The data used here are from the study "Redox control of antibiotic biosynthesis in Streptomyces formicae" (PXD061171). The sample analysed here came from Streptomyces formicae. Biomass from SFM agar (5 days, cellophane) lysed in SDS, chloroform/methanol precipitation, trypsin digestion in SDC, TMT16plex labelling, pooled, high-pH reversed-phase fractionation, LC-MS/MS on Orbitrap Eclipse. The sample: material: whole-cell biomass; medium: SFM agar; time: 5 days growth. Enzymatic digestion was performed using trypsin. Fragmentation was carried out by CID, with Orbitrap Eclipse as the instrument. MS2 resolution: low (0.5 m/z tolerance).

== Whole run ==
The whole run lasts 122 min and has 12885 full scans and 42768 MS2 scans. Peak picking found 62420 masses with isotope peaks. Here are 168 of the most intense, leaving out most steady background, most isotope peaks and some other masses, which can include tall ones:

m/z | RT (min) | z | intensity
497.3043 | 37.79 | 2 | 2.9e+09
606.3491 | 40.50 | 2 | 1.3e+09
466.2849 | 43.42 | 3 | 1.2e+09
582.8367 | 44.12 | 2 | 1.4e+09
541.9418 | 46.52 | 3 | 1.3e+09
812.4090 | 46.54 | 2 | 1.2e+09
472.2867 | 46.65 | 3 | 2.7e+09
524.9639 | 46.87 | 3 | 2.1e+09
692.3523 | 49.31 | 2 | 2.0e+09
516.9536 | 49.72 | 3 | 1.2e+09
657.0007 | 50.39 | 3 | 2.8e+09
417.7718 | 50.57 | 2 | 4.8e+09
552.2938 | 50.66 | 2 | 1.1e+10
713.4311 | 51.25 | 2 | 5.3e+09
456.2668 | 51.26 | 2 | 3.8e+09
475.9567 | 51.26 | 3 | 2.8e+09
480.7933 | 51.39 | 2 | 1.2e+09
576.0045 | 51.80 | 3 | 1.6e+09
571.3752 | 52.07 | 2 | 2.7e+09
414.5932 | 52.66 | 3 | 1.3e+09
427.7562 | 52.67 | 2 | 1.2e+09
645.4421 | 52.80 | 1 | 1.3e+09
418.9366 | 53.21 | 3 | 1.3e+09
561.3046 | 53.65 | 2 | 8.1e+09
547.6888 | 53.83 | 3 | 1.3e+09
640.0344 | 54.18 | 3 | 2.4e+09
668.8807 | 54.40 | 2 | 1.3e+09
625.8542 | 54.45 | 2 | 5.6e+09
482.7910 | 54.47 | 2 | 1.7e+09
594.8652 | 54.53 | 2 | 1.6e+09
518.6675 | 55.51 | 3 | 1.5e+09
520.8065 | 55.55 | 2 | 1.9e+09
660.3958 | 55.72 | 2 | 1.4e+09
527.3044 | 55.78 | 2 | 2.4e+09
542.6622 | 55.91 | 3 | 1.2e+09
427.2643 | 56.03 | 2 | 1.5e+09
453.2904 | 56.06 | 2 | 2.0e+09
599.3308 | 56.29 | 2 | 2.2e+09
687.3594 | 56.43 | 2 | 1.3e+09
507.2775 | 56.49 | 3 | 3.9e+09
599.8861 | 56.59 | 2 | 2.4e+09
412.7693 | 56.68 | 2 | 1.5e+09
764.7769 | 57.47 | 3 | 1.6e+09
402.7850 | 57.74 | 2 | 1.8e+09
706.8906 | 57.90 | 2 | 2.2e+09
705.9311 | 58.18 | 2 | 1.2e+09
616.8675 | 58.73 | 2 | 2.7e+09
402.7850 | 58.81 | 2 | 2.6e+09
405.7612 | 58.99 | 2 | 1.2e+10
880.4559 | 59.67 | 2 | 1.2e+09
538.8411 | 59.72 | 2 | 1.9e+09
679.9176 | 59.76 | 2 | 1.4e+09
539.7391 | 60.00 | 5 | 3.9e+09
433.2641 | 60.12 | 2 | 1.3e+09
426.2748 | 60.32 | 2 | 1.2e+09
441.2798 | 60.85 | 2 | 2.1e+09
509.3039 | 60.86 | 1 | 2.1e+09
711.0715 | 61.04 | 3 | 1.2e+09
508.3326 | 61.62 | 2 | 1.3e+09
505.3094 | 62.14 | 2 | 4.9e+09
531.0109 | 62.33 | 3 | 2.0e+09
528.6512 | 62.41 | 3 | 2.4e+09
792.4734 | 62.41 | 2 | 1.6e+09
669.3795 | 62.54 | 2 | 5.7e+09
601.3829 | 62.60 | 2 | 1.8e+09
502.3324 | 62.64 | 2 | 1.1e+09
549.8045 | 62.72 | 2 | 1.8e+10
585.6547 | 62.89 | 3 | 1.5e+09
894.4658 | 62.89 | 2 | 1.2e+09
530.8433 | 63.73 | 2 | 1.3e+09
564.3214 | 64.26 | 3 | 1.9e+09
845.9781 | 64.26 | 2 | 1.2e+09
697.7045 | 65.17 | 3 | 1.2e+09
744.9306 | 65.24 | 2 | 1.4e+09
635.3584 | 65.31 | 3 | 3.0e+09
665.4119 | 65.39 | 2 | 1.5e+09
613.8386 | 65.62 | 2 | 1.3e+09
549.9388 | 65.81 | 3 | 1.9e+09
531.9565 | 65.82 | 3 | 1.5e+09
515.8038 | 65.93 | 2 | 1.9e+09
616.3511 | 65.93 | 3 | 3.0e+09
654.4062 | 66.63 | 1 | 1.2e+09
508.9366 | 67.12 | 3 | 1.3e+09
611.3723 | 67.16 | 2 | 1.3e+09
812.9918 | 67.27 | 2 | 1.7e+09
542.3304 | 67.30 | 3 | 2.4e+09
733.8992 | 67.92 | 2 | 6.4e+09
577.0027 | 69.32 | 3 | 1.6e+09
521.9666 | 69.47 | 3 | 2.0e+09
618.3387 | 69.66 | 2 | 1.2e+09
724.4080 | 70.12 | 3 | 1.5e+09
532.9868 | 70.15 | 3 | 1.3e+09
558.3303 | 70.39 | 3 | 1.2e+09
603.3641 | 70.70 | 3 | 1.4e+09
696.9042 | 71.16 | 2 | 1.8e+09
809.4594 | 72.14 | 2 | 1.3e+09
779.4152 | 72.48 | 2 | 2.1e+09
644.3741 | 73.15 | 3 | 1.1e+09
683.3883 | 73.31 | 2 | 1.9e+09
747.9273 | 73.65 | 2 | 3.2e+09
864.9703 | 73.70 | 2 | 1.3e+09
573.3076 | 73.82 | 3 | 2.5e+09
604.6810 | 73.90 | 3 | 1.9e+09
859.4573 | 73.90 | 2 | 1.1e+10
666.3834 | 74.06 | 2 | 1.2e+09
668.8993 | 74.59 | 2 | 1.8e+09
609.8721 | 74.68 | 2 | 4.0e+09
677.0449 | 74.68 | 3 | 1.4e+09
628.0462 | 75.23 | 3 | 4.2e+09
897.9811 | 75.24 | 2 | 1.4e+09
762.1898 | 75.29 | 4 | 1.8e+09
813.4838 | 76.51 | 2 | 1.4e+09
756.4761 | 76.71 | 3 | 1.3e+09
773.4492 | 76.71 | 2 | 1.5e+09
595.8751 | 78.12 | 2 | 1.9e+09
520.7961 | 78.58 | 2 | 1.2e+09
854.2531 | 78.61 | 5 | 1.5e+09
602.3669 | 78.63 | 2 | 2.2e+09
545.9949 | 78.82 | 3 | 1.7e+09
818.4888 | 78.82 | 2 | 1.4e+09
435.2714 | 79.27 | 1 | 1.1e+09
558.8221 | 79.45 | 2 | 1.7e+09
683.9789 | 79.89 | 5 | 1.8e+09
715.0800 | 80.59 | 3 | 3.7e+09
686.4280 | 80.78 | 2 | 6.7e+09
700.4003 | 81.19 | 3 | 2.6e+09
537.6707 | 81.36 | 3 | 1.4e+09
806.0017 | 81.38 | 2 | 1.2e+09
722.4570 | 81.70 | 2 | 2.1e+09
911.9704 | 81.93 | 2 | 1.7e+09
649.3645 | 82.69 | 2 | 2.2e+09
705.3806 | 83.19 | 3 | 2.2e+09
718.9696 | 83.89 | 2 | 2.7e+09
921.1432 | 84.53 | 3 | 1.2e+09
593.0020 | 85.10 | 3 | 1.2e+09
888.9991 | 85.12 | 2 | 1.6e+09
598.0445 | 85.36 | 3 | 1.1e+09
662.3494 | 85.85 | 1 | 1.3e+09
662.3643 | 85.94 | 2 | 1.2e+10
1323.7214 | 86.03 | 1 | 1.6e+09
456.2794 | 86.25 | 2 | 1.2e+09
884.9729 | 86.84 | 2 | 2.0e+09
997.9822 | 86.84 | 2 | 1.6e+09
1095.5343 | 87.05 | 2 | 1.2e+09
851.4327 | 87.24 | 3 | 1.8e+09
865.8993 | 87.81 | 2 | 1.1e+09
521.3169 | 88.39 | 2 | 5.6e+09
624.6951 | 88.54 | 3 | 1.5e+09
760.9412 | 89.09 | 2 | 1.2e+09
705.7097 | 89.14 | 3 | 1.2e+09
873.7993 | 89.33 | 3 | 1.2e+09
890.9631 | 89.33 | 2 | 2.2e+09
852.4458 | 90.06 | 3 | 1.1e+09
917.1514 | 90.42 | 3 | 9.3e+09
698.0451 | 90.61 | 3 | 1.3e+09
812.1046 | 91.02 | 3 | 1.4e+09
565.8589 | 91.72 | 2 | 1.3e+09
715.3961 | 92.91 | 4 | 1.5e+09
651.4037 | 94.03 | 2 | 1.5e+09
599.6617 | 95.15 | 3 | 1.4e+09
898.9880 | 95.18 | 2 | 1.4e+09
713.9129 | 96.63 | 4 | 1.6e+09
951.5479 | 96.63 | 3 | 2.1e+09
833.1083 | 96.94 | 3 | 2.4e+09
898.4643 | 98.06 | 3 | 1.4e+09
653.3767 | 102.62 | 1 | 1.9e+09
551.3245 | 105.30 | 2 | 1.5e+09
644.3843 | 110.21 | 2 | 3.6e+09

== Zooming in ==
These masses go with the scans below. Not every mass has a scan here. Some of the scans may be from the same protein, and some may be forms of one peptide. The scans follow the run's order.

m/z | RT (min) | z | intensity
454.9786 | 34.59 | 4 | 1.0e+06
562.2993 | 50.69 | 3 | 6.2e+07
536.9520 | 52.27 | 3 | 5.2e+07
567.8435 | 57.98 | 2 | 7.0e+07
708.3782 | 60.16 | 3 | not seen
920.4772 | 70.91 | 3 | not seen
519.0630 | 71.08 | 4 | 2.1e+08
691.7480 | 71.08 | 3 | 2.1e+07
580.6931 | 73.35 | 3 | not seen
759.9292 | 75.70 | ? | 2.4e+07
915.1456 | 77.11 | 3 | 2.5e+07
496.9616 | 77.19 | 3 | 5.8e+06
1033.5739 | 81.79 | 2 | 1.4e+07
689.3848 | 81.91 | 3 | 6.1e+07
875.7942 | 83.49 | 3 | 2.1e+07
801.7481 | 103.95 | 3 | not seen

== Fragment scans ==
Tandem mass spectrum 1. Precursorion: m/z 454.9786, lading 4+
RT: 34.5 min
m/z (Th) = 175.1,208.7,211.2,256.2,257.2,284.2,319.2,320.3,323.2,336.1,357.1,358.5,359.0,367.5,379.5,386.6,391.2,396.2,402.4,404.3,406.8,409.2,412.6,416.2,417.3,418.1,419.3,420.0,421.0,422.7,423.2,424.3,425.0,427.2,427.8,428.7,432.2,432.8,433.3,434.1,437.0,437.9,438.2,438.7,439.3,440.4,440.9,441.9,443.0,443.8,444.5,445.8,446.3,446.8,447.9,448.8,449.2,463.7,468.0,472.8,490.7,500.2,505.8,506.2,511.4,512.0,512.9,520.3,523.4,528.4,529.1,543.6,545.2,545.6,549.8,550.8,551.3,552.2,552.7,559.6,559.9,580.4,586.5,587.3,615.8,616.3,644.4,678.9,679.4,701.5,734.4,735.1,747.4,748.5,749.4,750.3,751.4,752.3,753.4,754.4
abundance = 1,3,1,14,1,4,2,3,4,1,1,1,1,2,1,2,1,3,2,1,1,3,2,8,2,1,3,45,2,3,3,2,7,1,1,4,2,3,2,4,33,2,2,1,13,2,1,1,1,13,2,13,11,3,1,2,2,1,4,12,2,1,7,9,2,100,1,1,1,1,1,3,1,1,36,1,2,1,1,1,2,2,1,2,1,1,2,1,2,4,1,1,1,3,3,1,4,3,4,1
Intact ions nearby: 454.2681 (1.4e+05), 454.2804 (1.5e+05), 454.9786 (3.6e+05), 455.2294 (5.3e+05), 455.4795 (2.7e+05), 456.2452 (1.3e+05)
Likeliest peptide: unknown

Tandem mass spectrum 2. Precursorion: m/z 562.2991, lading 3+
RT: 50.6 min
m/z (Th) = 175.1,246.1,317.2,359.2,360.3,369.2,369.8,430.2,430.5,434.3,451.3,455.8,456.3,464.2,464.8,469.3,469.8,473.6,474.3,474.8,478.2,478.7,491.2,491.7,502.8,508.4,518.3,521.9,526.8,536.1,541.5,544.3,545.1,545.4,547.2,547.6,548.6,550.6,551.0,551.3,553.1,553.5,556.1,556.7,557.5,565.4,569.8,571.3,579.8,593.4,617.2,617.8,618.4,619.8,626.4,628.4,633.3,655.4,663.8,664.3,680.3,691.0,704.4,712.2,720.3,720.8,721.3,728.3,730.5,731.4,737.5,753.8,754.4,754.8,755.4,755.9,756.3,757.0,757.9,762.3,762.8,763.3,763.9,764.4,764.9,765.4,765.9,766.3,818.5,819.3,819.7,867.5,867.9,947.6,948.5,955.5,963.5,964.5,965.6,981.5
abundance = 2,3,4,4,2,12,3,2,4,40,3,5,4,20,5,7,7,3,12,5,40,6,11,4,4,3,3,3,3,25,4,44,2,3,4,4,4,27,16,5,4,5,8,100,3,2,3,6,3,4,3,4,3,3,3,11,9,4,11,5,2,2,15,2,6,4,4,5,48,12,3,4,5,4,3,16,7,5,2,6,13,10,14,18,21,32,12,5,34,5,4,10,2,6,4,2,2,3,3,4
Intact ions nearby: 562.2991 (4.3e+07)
Likeliest peptide: (tmtpro)-EQAANHWNAIAR
Reliability: 0.99
Other possibilities: none in contention
Labelled peaks:
y1 175.1
y2 246.1
y3 359.2
y5 544.3
y6 730.5
y7 867.5
y8 981.5
y8++ 491.2
y9++ 526.8
b3 633.3
b4 704.4
b5 818.5
b6 955.5
b6++ 478.2
b8++ 628.4
b9++ 663.8
b11++ 755.9
y7++ or b1 434.3
precursor-H2O+++ 556.7
y6 isotope 731.4
b5 isotope 819.3

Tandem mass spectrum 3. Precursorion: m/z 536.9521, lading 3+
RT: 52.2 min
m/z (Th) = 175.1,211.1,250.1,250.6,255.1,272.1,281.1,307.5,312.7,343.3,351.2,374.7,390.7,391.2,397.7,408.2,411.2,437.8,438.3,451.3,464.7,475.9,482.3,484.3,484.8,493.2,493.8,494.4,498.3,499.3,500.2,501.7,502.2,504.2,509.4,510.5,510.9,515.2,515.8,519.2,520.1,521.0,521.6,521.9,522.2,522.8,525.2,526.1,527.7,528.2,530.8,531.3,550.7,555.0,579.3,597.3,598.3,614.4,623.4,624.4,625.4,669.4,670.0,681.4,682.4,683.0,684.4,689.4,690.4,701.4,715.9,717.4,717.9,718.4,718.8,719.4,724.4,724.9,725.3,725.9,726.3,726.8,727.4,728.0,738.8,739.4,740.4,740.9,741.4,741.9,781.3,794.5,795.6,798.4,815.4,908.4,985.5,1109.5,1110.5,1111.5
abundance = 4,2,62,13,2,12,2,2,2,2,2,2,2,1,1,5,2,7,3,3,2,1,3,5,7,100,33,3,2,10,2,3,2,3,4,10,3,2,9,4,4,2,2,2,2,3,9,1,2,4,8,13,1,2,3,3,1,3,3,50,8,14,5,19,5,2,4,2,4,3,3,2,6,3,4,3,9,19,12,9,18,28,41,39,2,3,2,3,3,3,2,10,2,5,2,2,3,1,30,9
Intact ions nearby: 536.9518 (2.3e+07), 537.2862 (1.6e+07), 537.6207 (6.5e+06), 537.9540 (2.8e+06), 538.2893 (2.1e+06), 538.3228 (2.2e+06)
Likeliest peptide: (tmtpro)-GFDGLNSDARPR
Reliability: 0.99
Other possibilities: none in contention
Labelled peaks:
y1 175.1
y2 272.1
y4 499.3
y4++ 250.1
y5 614.4
y6 701.4
y6++ 351.2
y7 815.4
y7++ 408.2
y9 985.5
y9++ 493.2
b2 509.4
b4 681.4
b5 794.5
b7++ 498.3
b8 1110.5
b10++ 669.4
b11++ 717.9
y3-NH3 411.2
y4-NH3 482.3
y5-NH3 597.3
y6-NH3 684.4
y7-NH3 798.4
b3 or y11++ 624.4
precursor-H2O+++ 531.3
y4 isotope 500.2
y5-NH3 isotope 598.3
b4 isotope 682.4
b5 isotope 795.6
b8 isotope 1111.5

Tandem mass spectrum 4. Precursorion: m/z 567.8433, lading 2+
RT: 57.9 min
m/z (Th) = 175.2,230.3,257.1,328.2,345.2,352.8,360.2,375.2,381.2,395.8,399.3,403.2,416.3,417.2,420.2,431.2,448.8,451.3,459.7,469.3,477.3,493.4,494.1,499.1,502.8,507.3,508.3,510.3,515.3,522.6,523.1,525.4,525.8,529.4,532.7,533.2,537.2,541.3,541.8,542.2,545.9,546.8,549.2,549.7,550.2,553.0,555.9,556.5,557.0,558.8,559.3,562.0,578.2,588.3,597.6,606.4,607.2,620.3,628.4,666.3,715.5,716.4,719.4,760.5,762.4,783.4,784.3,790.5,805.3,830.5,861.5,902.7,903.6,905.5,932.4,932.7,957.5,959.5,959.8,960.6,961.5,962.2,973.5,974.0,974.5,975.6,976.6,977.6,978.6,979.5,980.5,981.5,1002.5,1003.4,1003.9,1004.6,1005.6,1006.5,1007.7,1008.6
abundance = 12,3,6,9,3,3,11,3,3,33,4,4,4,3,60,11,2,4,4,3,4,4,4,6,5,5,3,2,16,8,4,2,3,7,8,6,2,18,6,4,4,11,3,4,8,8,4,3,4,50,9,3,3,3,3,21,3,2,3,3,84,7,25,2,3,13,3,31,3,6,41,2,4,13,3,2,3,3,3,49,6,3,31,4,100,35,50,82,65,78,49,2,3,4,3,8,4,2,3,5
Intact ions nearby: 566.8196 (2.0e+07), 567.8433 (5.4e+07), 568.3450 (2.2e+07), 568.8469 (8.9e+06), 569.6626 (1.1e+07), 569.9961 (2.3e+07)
Likeliest peptide: (tmtpro)-DSVIAAVR
Reliability: 0.99
Other possibilities: none in contention
Labelled peaks:
y1 175.2
y3 345.2
y4 416.3
y5 529.4
y6 628.4
y7 715.5
b1 420.2
b2 507.3
b3 606.4
b4 719.4
b5 790.5
b6 861.5
b7 960.6
y3-NH3 328.2
y4-NH3 399.3
b3-H2O 588.3
precursor-H2O++ 558.8
b3 isotope 607.2
y7 isotope 716.4
b7 isotope 961.5

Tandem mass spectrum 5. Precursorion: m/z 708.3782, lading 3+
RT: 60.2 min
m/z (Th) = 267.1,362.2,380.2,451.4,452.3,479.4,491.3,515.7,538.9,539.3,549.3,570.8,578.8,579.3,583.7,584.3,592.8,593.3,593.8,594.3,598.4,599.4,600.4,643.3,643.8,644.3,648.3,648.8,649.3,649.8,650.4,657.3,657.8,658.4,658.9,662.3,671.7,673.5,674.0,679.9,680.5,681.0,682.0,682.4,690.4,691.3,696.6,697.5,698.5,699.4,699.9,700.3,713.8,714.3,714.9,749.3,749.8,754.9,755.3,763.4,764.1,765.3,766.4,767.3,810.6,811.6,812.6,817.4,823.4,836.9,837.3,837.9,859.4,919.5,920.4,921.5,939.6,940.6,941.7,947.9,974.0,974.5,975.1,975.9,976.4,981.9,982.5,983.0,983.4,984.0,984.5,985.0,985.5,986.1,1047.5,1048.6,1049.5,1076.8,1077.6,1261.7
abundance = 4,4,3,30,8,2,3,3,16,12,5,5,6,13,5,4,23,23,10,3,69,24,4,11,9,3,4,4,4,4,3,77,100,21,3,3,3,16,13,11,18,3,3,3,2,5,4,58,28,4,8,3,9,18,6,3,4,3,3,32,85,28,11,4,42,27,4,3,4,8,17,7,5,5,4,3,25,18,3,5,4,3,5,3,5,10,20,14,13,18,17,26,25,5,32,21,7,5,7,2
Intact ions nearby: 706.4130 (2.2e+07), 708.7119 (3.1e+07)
Likeliest peptide: (tmtpro)-GEC(cam)NPGQHEIVFK(tmtpro)
Reliability: 0.99
Other possibilities: none in contention
Labelled peaks:
y1 451.4
y2 598.4
y3 697.5
y4 810.6
y5 939.6
y6 1076.8
y6++ 538.9
y8 1261.7
y9++ 679.9
b2 491.3
b4 765.3
b6 919.5
b7 1047.5
b8++ 592.8
b9++ 657.3
b10++ 714.3
b11++ 763.4
b12++ 837.3
y1 isotope 452.3
y2 isotope 599.4
y3 isotope 698.5
b4 isotope 766.4
y4 isotope 811.6
y5 isotope 940.6
b7 isotope 1048.6

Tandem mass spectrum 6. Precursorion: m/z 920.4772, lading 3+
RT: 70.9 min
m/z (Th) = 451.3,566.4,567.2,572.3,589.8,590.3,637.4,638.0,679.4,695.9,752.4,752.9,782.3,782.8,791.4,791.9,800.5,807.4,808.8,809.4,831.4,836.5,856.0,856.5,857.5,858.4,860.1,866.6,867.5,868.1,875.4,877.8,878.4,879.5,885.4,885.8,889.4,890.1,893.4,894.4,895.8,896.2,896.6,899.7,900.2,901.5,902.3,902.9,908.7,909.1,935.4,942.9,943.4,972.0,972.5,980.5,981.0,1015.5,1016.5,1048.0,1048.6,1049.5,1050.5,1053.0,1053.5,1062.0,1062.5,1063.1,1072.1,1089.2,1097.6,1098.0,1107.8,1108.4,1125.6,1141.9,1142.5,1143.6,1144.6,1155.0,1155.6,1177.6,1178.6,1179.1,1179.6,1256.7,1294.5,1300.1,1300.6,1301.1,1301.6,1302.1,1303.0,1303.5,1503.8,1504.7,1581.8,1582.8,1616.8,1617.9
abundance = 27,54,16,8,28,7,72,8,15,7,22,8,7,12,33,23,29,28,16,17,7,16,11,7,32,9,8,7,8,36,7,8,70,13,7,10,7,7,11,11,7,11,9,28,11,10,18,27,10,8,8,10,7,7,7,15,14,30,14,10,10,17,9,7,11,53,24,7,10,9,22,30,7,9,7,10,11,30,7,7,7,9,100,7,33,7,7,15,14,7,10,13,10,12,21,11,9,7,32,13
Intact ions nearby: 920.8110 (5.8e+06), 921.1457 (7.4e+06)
Likeliest peptide: (tmtpro)-NM(ox)IQAGNEPDLLQTGGYADK(tmtpro)
Reliability: 0.99
Other possibilities: none in contention
Labelled peaks:
y1 451.3
y2 566.4
y3 637.4
y4 800.5
y5 857.5
y7 1015.5
y8 1143.6
y8++ 572.3
y9 1256.7
y12 1581.8
y12++ 791.4
y13++ 856.0
b3 679.4
b4 807.4
b5 878.4
b6 935.4
b7 1049.5
b8 1178.6
b10++ 695.9
b11 1503.8
b11++ 752.4
b12 1616.8
b12++ 808.8
b16++ 980.5
b17++ 1062.0
b19++ 1155.0
y8-H2O 1125.6
b17-H2O++ 1053.0
y18++ or b18++ 1097.6
y2 isotope 567.2
y5 isotope 858.4
b5 isotope 879.5
y7 isotope 1016.5
b7 isotope 1050.5
y8 isotope 1144.6
b11 isotope 1504.7
y12 isotope 1582.8
b12 isotope 1617.9

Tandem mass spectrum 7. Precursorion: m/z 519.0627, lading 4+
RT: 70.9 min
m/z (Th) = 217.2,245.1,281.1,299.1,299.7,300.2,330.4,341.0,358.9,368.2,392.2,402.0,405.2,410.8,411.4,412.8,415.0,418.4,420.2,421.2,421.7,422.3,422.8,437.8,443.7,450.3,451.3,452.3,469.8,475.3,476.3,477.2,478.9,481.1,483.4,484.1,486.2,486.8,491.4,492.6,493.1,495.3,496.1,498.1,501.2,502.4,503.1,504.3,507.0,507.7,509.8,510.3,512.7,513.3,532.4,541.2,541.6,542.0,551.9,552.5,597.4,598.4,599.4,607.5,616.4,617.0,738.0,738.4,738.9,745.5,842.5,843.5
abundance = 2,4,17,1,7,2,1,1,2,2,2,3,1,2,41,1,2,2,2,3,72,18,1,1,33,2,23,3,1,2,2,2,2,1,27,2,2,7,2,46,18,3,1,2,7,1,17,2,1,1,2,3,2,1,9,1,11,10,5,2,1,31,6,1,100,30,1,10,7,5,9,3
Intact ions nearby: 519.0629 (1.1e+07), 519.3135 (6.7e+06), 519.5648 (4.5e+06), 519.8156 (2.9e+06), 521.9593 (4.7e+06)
Likeliest peptide: (tmtpro)-HK(tmtpro)DLEPFFK(tmtpro)
Reliability: 0.99
Other possibilities: none in contention
Labelled peaks:
y1 451.3
y2 598.4
y2++ 299.7
y3 745.5
y4 842.5
y4++ 421.7
b3++ 495.3
b4++ 551.9
b5++ 616.4
b5+++ 411.4
b6+++ 443.7
b7++ 738.4
b7+++ 492.6
b8+++ 542.0
y1 isotope 452.3
y2 isotope 599.4
y4 isotope 843.5

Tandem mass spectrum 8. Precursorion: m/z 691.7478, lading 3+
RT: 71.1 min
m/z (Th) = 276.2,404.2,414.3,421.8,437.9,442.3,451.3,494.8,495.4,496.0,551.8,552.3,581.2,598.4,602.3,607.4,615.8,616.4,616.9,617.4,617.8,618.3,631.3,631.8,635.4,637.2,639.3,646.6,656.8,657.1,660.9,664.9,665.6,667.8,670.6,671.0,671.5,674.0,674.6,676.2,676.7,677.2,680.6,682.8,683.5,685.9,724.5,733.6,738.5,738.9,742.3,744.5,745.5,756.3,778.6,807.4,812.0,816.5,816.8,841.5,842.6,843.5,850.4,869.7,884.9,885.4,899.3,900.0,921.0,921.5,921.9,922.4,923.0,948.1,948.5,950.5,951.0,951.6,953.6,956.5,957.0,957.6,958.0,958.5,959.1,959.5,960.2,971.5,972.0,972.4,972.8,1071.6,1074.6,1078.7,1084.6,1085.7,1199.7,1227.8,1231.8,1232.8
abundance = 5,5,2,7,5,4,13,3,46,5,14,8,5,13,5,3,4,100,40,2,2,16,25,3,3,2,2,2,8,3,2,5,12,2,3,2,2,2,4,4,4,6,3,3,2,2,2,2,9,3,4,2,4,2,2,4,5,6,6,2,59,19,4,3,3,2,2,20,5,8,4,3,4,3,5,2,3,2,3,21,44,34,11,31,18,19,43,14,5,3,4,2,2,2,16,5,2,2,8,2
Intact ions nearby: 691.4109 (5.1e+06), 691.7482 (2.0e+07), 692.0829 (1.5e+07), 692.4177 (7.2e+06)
The same neutral mass as scan 7, at another charge and at about the same time. Recurring here: scan 7's b4++, b5++, b7++, y1, y2, y3, y4 and y4++.
Likeliest peptide: (tmtpro)-HK(tmtpro)DLEPFFK(tmtpro)
Reliability: 0.99
Other possibilities: none in contention
Labelled peaks:
y1 451.3
y2 598.4
y3 745.5
y4 842.6
y4++ 421.8
y5 971.5
y6 1084.6
y7 1199.7
y8++ 816.5
b1 442.3
b3++ 495.4
b4++ 551.8
b5 1231.8
b5++ 616.4
b6++ 664.9
b7++ 738.5
b8++ 812.0
a1 414.3
y4 isotope 843.5
b5 isotope 1232.8

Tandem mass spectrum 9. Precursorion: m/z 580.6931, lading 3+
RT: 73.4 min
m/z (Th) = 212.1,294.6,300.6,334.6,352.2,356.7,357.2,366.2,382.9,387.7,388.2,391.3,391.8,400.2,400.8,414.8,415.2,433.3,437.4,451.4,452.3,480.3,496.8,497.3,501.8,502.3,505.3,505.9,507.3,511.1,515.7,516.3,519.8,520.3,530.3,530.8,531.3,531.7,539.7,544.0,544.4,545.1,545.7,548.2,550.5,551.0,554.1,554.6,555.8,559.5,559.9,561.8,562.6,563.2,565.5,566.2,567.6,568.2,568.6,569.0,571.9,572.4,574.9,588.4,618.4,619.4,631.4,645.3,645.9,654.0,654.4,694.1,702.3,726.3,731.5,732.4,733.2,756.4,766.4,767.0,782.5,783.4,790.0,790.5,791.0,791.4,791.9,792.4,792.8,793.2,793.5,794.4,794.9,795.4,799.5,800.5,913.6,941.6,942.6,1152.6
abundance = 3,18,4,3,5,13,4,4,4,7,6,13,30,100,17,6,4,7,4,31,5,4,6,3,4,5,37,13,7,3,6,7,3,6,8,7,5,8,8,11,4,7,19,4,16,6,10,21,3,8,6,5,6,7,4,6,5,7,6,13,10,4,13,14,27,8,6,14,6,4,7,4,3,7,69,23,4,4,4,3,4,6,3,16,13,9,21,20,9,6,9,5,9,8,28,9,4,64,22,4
Likeliest peptide: (tmtpro)-ELALPLPNHK(tmtpro)
Reliability: 0.99
Other possibilities: none in contention
Labelled peaks:
y1 451.4
y2 588.4
y2++ 294.6
y4 799.5
y4++ 400.2
y6++ 505.3
y7++ 561.8
y9++ 654.0
b3 618.4
b4 731.5
b5++ 414.8
b6 941.6
b8 1152.6
b9++ 645.3
y4-NH3 782.5
precursor-H2O+++ 574.9
y1 isotope 452.3
b3 isotope 619.4
b4 isotope 732.4
y4 isotope 800.5
b6 isotope 942.6

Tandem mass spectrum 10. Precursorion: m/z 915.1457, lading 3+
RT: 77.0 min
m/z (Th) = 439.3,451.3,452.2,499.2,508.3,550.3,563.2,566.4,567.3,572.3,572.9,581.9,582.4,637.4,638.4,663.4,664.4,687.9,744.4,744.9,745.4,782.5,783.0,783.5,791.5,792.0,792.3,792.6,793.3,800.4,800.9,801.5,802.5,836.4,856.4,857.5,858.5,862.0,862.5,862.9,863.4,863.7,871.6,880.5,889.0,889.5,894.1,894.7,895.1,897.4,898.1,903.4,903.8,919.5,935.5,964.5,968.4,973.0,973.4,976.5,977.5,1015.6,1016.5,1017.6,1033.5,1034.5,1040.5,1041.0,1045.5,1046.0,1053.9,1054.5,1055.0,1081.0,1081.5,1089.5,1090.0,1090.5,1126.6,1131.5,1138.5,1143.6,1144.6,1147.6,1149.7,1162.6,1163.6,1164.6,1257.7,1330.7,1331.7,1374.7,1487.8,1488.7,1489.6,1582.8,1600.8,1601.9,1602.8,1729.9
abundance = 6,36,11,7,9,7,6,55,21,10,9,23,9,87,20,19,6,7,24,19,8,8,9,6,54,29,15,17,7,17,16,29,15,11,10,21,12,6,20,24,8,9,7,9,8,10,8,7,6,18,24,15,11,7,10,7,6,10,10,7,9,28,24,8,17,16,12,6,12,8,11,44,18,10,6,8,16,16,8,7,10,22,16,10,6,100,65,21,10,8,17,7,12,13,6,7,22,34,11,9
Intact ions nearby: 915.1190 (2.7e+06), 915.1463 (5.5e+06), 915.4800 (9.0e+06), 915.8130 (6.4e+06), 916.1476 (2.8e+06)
Compared with scan 6, this peptide measures about 15.99 Da lighter. Recurring here: that scan's y1, y2, y3, y4, y5, y7, y8 and y8++. Moved by the same mass: that scan's b3 to 663.4, b5 to 862.5, b6 to 919.5, b7 to 1033.5, b8 to 1162.6.
Likeliest peptide: (tmtpro)-NMIQAGNEPDLLQTGGYADK(tmtpro)
Reliability: 0.99
Other possibilities: none in contention
Labelled peaks:
y1 451.3
y2 566.4
y3 637.4
y4 800.4
y5 857.5
y7 1015.6
y8 1143.6
y8++ 572.3
y17++ 1041.0
b2 550.3
b3 663.4
b5 862.5
b6 919.5
b7 1033.5
b8 1162.6
b10 1374.7
b10++ 687.9
b11 1487.8
b11++ 744.4
b12 1600.8
b12++ 800.9
b17++ 1054.5
y8-NH3 1126.6
b12-H2O 1582.8
y4-H2O or y12-H2O++ 782.5
b4 or y12++ 791.5
y1 isotope 452.2
y2 isotope 567.3
y3 isotope 638.4
b3 isotope 664.4
y5 isotope 858.5
b8 isotope 1163.6
b11 isotope 1488.7

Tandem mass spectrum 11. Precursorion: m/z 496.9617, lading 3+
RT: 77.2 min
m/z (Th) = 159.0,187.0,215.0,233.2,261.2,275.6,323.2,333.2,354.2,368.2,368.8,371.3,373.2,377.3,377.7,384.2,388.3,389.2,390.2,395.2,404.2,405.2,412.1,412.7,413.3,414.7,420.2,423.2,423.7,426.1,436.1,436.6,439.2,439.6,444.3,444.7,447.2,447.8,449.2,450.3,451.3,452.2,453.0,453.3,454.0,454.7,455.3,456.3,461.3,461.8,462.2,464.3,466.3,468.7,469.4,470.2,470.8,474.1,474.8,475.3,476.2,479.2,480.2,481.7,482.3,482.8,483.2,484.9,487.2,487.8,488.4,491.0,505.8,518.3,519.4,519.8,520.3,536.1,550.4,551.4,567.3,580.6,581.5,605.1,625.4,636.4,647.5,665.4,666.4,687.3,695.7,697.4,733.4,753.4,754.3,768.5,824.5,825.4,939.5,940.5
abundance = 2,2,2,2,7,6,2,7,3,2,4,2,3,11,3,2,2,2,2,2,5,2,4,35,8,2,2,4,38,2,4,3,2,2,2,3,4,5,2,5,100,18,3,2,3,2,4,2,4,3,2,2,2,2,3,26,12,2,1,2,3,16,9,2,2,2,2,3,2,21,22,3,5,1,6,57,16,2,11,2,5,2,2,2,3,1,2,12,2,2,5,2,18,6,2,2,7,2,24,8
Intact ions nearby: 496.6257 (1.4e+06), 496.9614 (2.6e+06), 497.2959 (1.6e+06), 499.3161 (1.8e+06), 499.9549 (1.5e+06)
Likeliest peptide: (tmtpro)-VYWADVK(tmtpro)
Reliability: 0.99
Other possibilities: none in contention
Labelled peaks:
y1 451.3
y2 550.4
y3 665.4
y4++ 368.8
b2 567.3
b3 753.4
b3++ 377.3
b4 824.5
b4++ 412.7
b5 939.5
b5++ 470.2
b6++ 519.8
y1 isotope 452.2
y2 isotope 551.4
y3 isotope 666.4
b3 isotope 754.3
b4 isotope 825.4
b5 isotope 940.5

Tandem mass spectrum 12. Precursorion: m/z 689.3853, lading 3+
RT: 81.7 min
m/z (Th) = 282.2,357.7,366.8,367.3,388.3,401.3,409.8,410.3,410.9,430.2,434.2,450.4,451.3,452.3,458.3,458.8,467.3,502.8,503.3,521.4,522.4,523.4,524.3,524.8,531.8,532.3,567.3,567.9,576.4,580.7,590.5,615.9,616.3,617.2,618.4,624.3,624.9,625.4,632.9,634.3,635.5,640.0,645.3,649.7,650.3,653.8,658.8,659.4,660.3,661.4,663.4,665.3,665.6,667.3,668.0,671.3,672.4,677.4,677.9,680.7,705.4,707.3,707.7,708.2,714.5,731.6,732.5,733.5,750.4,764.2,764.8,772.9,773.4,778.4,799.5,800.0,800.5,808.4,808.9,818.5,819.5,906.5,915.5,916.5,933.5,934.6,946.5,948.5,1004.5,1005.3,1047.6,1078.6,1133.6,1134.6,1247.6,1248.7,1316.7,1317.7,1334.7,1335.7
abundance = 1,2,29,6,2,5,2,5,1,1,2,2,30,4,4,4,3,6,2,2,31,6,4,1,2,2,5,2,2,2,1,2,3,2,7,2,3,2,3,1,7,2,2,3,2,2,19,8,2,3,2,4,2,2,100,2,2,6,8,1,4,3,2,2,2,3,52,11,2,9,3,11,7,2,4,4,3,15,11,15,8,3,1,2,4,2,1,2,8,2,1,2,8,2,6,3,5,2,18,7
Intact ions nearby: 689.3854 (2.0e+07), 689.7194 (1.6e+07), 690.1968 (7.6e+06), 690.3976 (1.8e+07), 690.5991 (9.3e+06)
Likeliest peptide: (tmtpro)-EAAELWENSPIAK(tmtpro)
Reliability: 0.99
Other possibilities: none in contention
Labelled peaks:
y1 451.3
y2 522.4
y3 635.5
y4 732.5
y4++ 366.8
y5 819.5
y6 933.5
y6++ 467.3
b1 434.2
b4 705.4
b5 818.5
b6 1004.5
b6++ 502.8
b7 1133.6
b7++ 567.3
b8 1247.6
b8++ 624.3
b9 1334.7
b9++ 668.0
y3-NH3 618.4
b9-H2O 1316.7
b9-H2O++ 658.8
b11-H2O++ 764.2
a4 677.4
y1 isotope 452.3
y2 isotope 523.4
y4 isotope 733.5
y6 isotope 934.6
b7 isotope 1134.6
b9-H2O isotope 1317.7
b9 isotope 1335.7

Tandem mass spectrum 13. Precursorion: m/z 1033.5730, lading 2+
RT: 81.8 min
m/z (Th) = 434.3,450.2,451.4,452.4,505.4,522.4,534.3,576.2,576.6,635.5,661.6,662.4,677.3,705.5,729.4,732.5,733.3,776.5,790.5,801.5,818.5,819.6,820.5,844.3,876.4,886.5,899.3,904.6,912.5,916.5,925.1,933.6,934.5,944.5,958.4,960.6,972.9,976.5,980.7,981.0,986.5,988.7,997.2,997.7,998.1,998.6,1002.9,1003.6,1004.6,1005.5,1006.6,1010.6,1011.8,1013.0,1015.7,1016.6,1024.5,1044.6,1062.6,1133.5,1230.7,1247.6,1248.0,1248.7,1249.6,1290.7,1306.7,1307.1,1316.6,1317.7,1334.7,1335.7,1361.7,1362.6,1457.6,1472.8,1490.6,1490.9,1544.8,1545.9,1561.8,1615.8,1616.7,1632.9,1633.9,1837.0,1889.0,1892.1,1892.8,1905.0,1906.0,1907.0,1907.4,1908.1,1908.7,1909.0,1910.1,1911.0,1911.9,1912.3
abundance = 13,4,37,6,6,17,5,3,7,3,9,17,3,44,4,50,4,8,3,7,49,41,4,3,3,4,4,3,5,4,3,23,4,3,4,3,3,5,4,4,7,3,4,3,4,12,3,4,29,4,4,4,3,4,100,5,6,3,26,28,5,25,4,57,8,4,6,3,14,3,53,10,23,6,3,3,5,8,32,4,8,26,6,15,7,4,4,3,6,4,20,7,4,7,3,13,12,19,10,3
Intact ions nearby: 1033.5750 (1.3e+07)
The same neutral mass as scan 12, at another charge and at about the same time. Recurring here: scan 12's b8, b9, y1, y2, y3, y4, y5 and y6.
Likeliest peptide: (tmtpro)-EAAELWENSPIAK(tmtpro)
Reliability: 0.99
Other possibilities: none in contention
Labelled peaks:
y1 451.4
y2 522.4
y3 635.5
y4 732.5
y5 819.6
y6 933.6
y7 1062.6
y8 1248.7
y9 1361.7
y10 1490.9
y11 1561.8
y12 1632.9
b4 705.5
b5 818.5
b6 1004.6
b7 1133.5
b8 1247.6
b9 1334.7
b11 1544.8
b12 1615.8
y5-H2O 801.5
y6-NH3 916.5
y7-H2O 1044.6
y10-H2O 1472.8
b6-H2O 986.5
b9-H2O 1316.6
a4 677.3
a5 790.5
a6 976.5
a9 1306.7
b1 or y1-NH3 434.3
y1 isotope 452.4
y5 isotope 820.5
y6 isotope 934.5
b6 isotope 1005.5
y8 isotope 1249.6
b9 isotope 1335.7
y9 isotope 1362.6
b11 isotope 1545.9
b12 isotope 1616.7
y12 isotope 1633.9

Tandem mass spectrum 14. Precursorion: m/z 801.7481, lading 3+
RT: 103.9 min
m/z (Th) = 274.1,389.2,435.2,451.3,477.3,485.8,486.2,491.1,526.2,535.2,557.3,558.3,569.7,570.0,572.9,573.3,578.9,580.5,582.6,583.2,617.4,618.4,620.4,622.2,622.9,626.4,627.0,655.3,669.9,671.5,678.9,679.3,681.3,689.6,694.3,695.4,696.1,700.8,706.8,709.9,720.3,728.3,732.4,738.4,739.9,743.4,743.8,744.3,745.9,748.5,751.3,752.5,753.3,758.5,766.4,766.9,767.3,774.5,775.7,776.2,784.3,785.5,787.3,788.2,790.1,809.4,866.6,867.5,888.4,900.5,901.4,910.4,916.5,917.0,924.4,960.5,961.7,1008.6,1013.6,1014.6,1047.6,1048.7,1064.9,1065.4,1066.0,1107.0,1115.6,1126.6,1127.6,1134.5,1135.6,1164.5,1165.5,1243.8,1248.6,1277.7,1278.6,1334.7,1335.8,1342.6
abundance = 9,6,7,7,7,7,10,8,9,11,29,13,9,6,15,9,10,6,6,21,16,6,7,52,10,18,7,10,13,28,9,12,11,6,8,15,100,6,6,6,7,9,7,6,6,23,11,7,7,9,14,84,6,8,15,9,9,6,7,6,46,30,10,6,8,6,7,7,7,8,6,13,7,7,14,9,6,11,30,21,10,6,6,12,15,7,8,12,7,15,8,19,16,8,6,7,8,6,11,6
Likeliest peptide: (tmtpro)-ETYDFFGLIFDGHPALTR
Reliability: 0.90
Other possibilities: none in contention
Labelled peaks:
y3 389.2
y5 557.3
y6 694.3
y7 751.3
y8 866.6
y9 1013.6
y10 1126.6
y11++ 620.4
b2 535.2
b5 960.5
b7 1164.5
b8 1277.7
b9++ 696.1
b13++ 924.4
y5 isotope 558.3
y9 isotope 1014.6
y10 isotope 1127.6
b7 isotope 1165.5

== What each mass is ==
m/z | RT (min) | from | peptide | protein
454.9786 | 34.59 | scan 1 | unassigned | -
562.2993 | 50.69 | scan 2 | (tmtpro)-EQAANHWNAIAR | Uncharacterized protein (A0A291QAN4)
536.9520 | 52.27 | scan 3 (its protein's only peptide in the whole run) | (tmtpro)-GFDGLNSDARPR | Pvc16 N-terminal domain-containing protein (A0A291QGB2) (rests on one peptide)
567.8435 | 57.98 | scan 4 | (tmtpro)-DSVIAAVR | Uncharacterized protein (A0A291QAN4)
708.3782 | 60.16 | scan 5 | (tmtpro)-GEC(cam)NPGQHEIVFK(tmtpro) | Glutamine synthetase family protein in hypothetical Actinobacterial gene cluster (A0A291Q4K0)
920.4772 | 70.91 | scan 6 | (tmtpro)-NM(ox)IQAGNEPDLLQTGGYADK(tmtpro) | Putative secreted solute-binding protein (A0A291QI87)
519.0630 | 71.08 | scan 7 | (tmtpro)-HK(tmtpro)DLEPFFK(tmtpro) | Putative secreted solute-binding protein (A0A291QI87)
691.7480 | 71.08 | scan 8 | (tmtpro)-HK(tmtpro)DLEPFFK(tmtpro) | Putative secreted solute-binding protein (A0A291QI87)
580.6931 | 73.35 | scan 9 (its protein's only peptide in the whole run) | (tmtpro)-ELALPLPNHK(tmtpro) | DEDDh family exonuclease (A0ABY3WNW6) (rests on one peptide)
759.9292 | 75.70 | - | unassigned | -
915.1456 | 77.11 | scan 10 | (tmtpro)-NMIQAGNEPDLLQTGGYADK(tmtpro) | Putative secreted solute-binding protein (A0A291QI87)
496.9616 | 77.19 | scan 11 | (tmtpro)-VYWADVK(tmtpro) | Putative secreted solute-binding protein (A0A291QI87)
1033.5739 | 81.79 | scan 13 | (tmtpro)-EAAELWENSPIAK(tmtpro) | Glutamine synthetase family protein in hypothetical Actinobacterial gene cluster (A0A291Q4K0)
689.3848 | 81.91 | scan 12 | (tmtpro)-EAAELWENSPIAK(tmtpro) | Glutamine synthetase family protein in hypothetical Actinobacterial gene cluster (A0A291Q4K0)
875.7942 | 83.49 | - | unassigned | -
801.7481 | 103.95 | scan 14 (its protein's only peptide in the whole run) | (tmtpro)-ETYDFFGLIFDGHPALTR | nuoC (rests on one peptide)

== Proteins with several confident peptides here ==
- Scans 2 and 4: 2 peptides of Uncharacterized protein (KY5_3558c, A0A291QAN4). These scans cover residues 499-506 and 606-617 of its 629 residues.
- Scans 5, 12 and 13: 2 peptides of Glutamine synthetase family protein in hypothetical Actinobacterial gene cluster (KY5_1408c, A0A291Q4K0). These scans cover residues 208-220 and 406-418 of its 456 residues.
- Scans 6, 7, 8, 10 and 11: 3 peptides of Putative secreted solute-binding protein (KY5_6176, A0A291QI87). These scans cover residues 51-57, 85-104 and 359-367 of its 420 residues.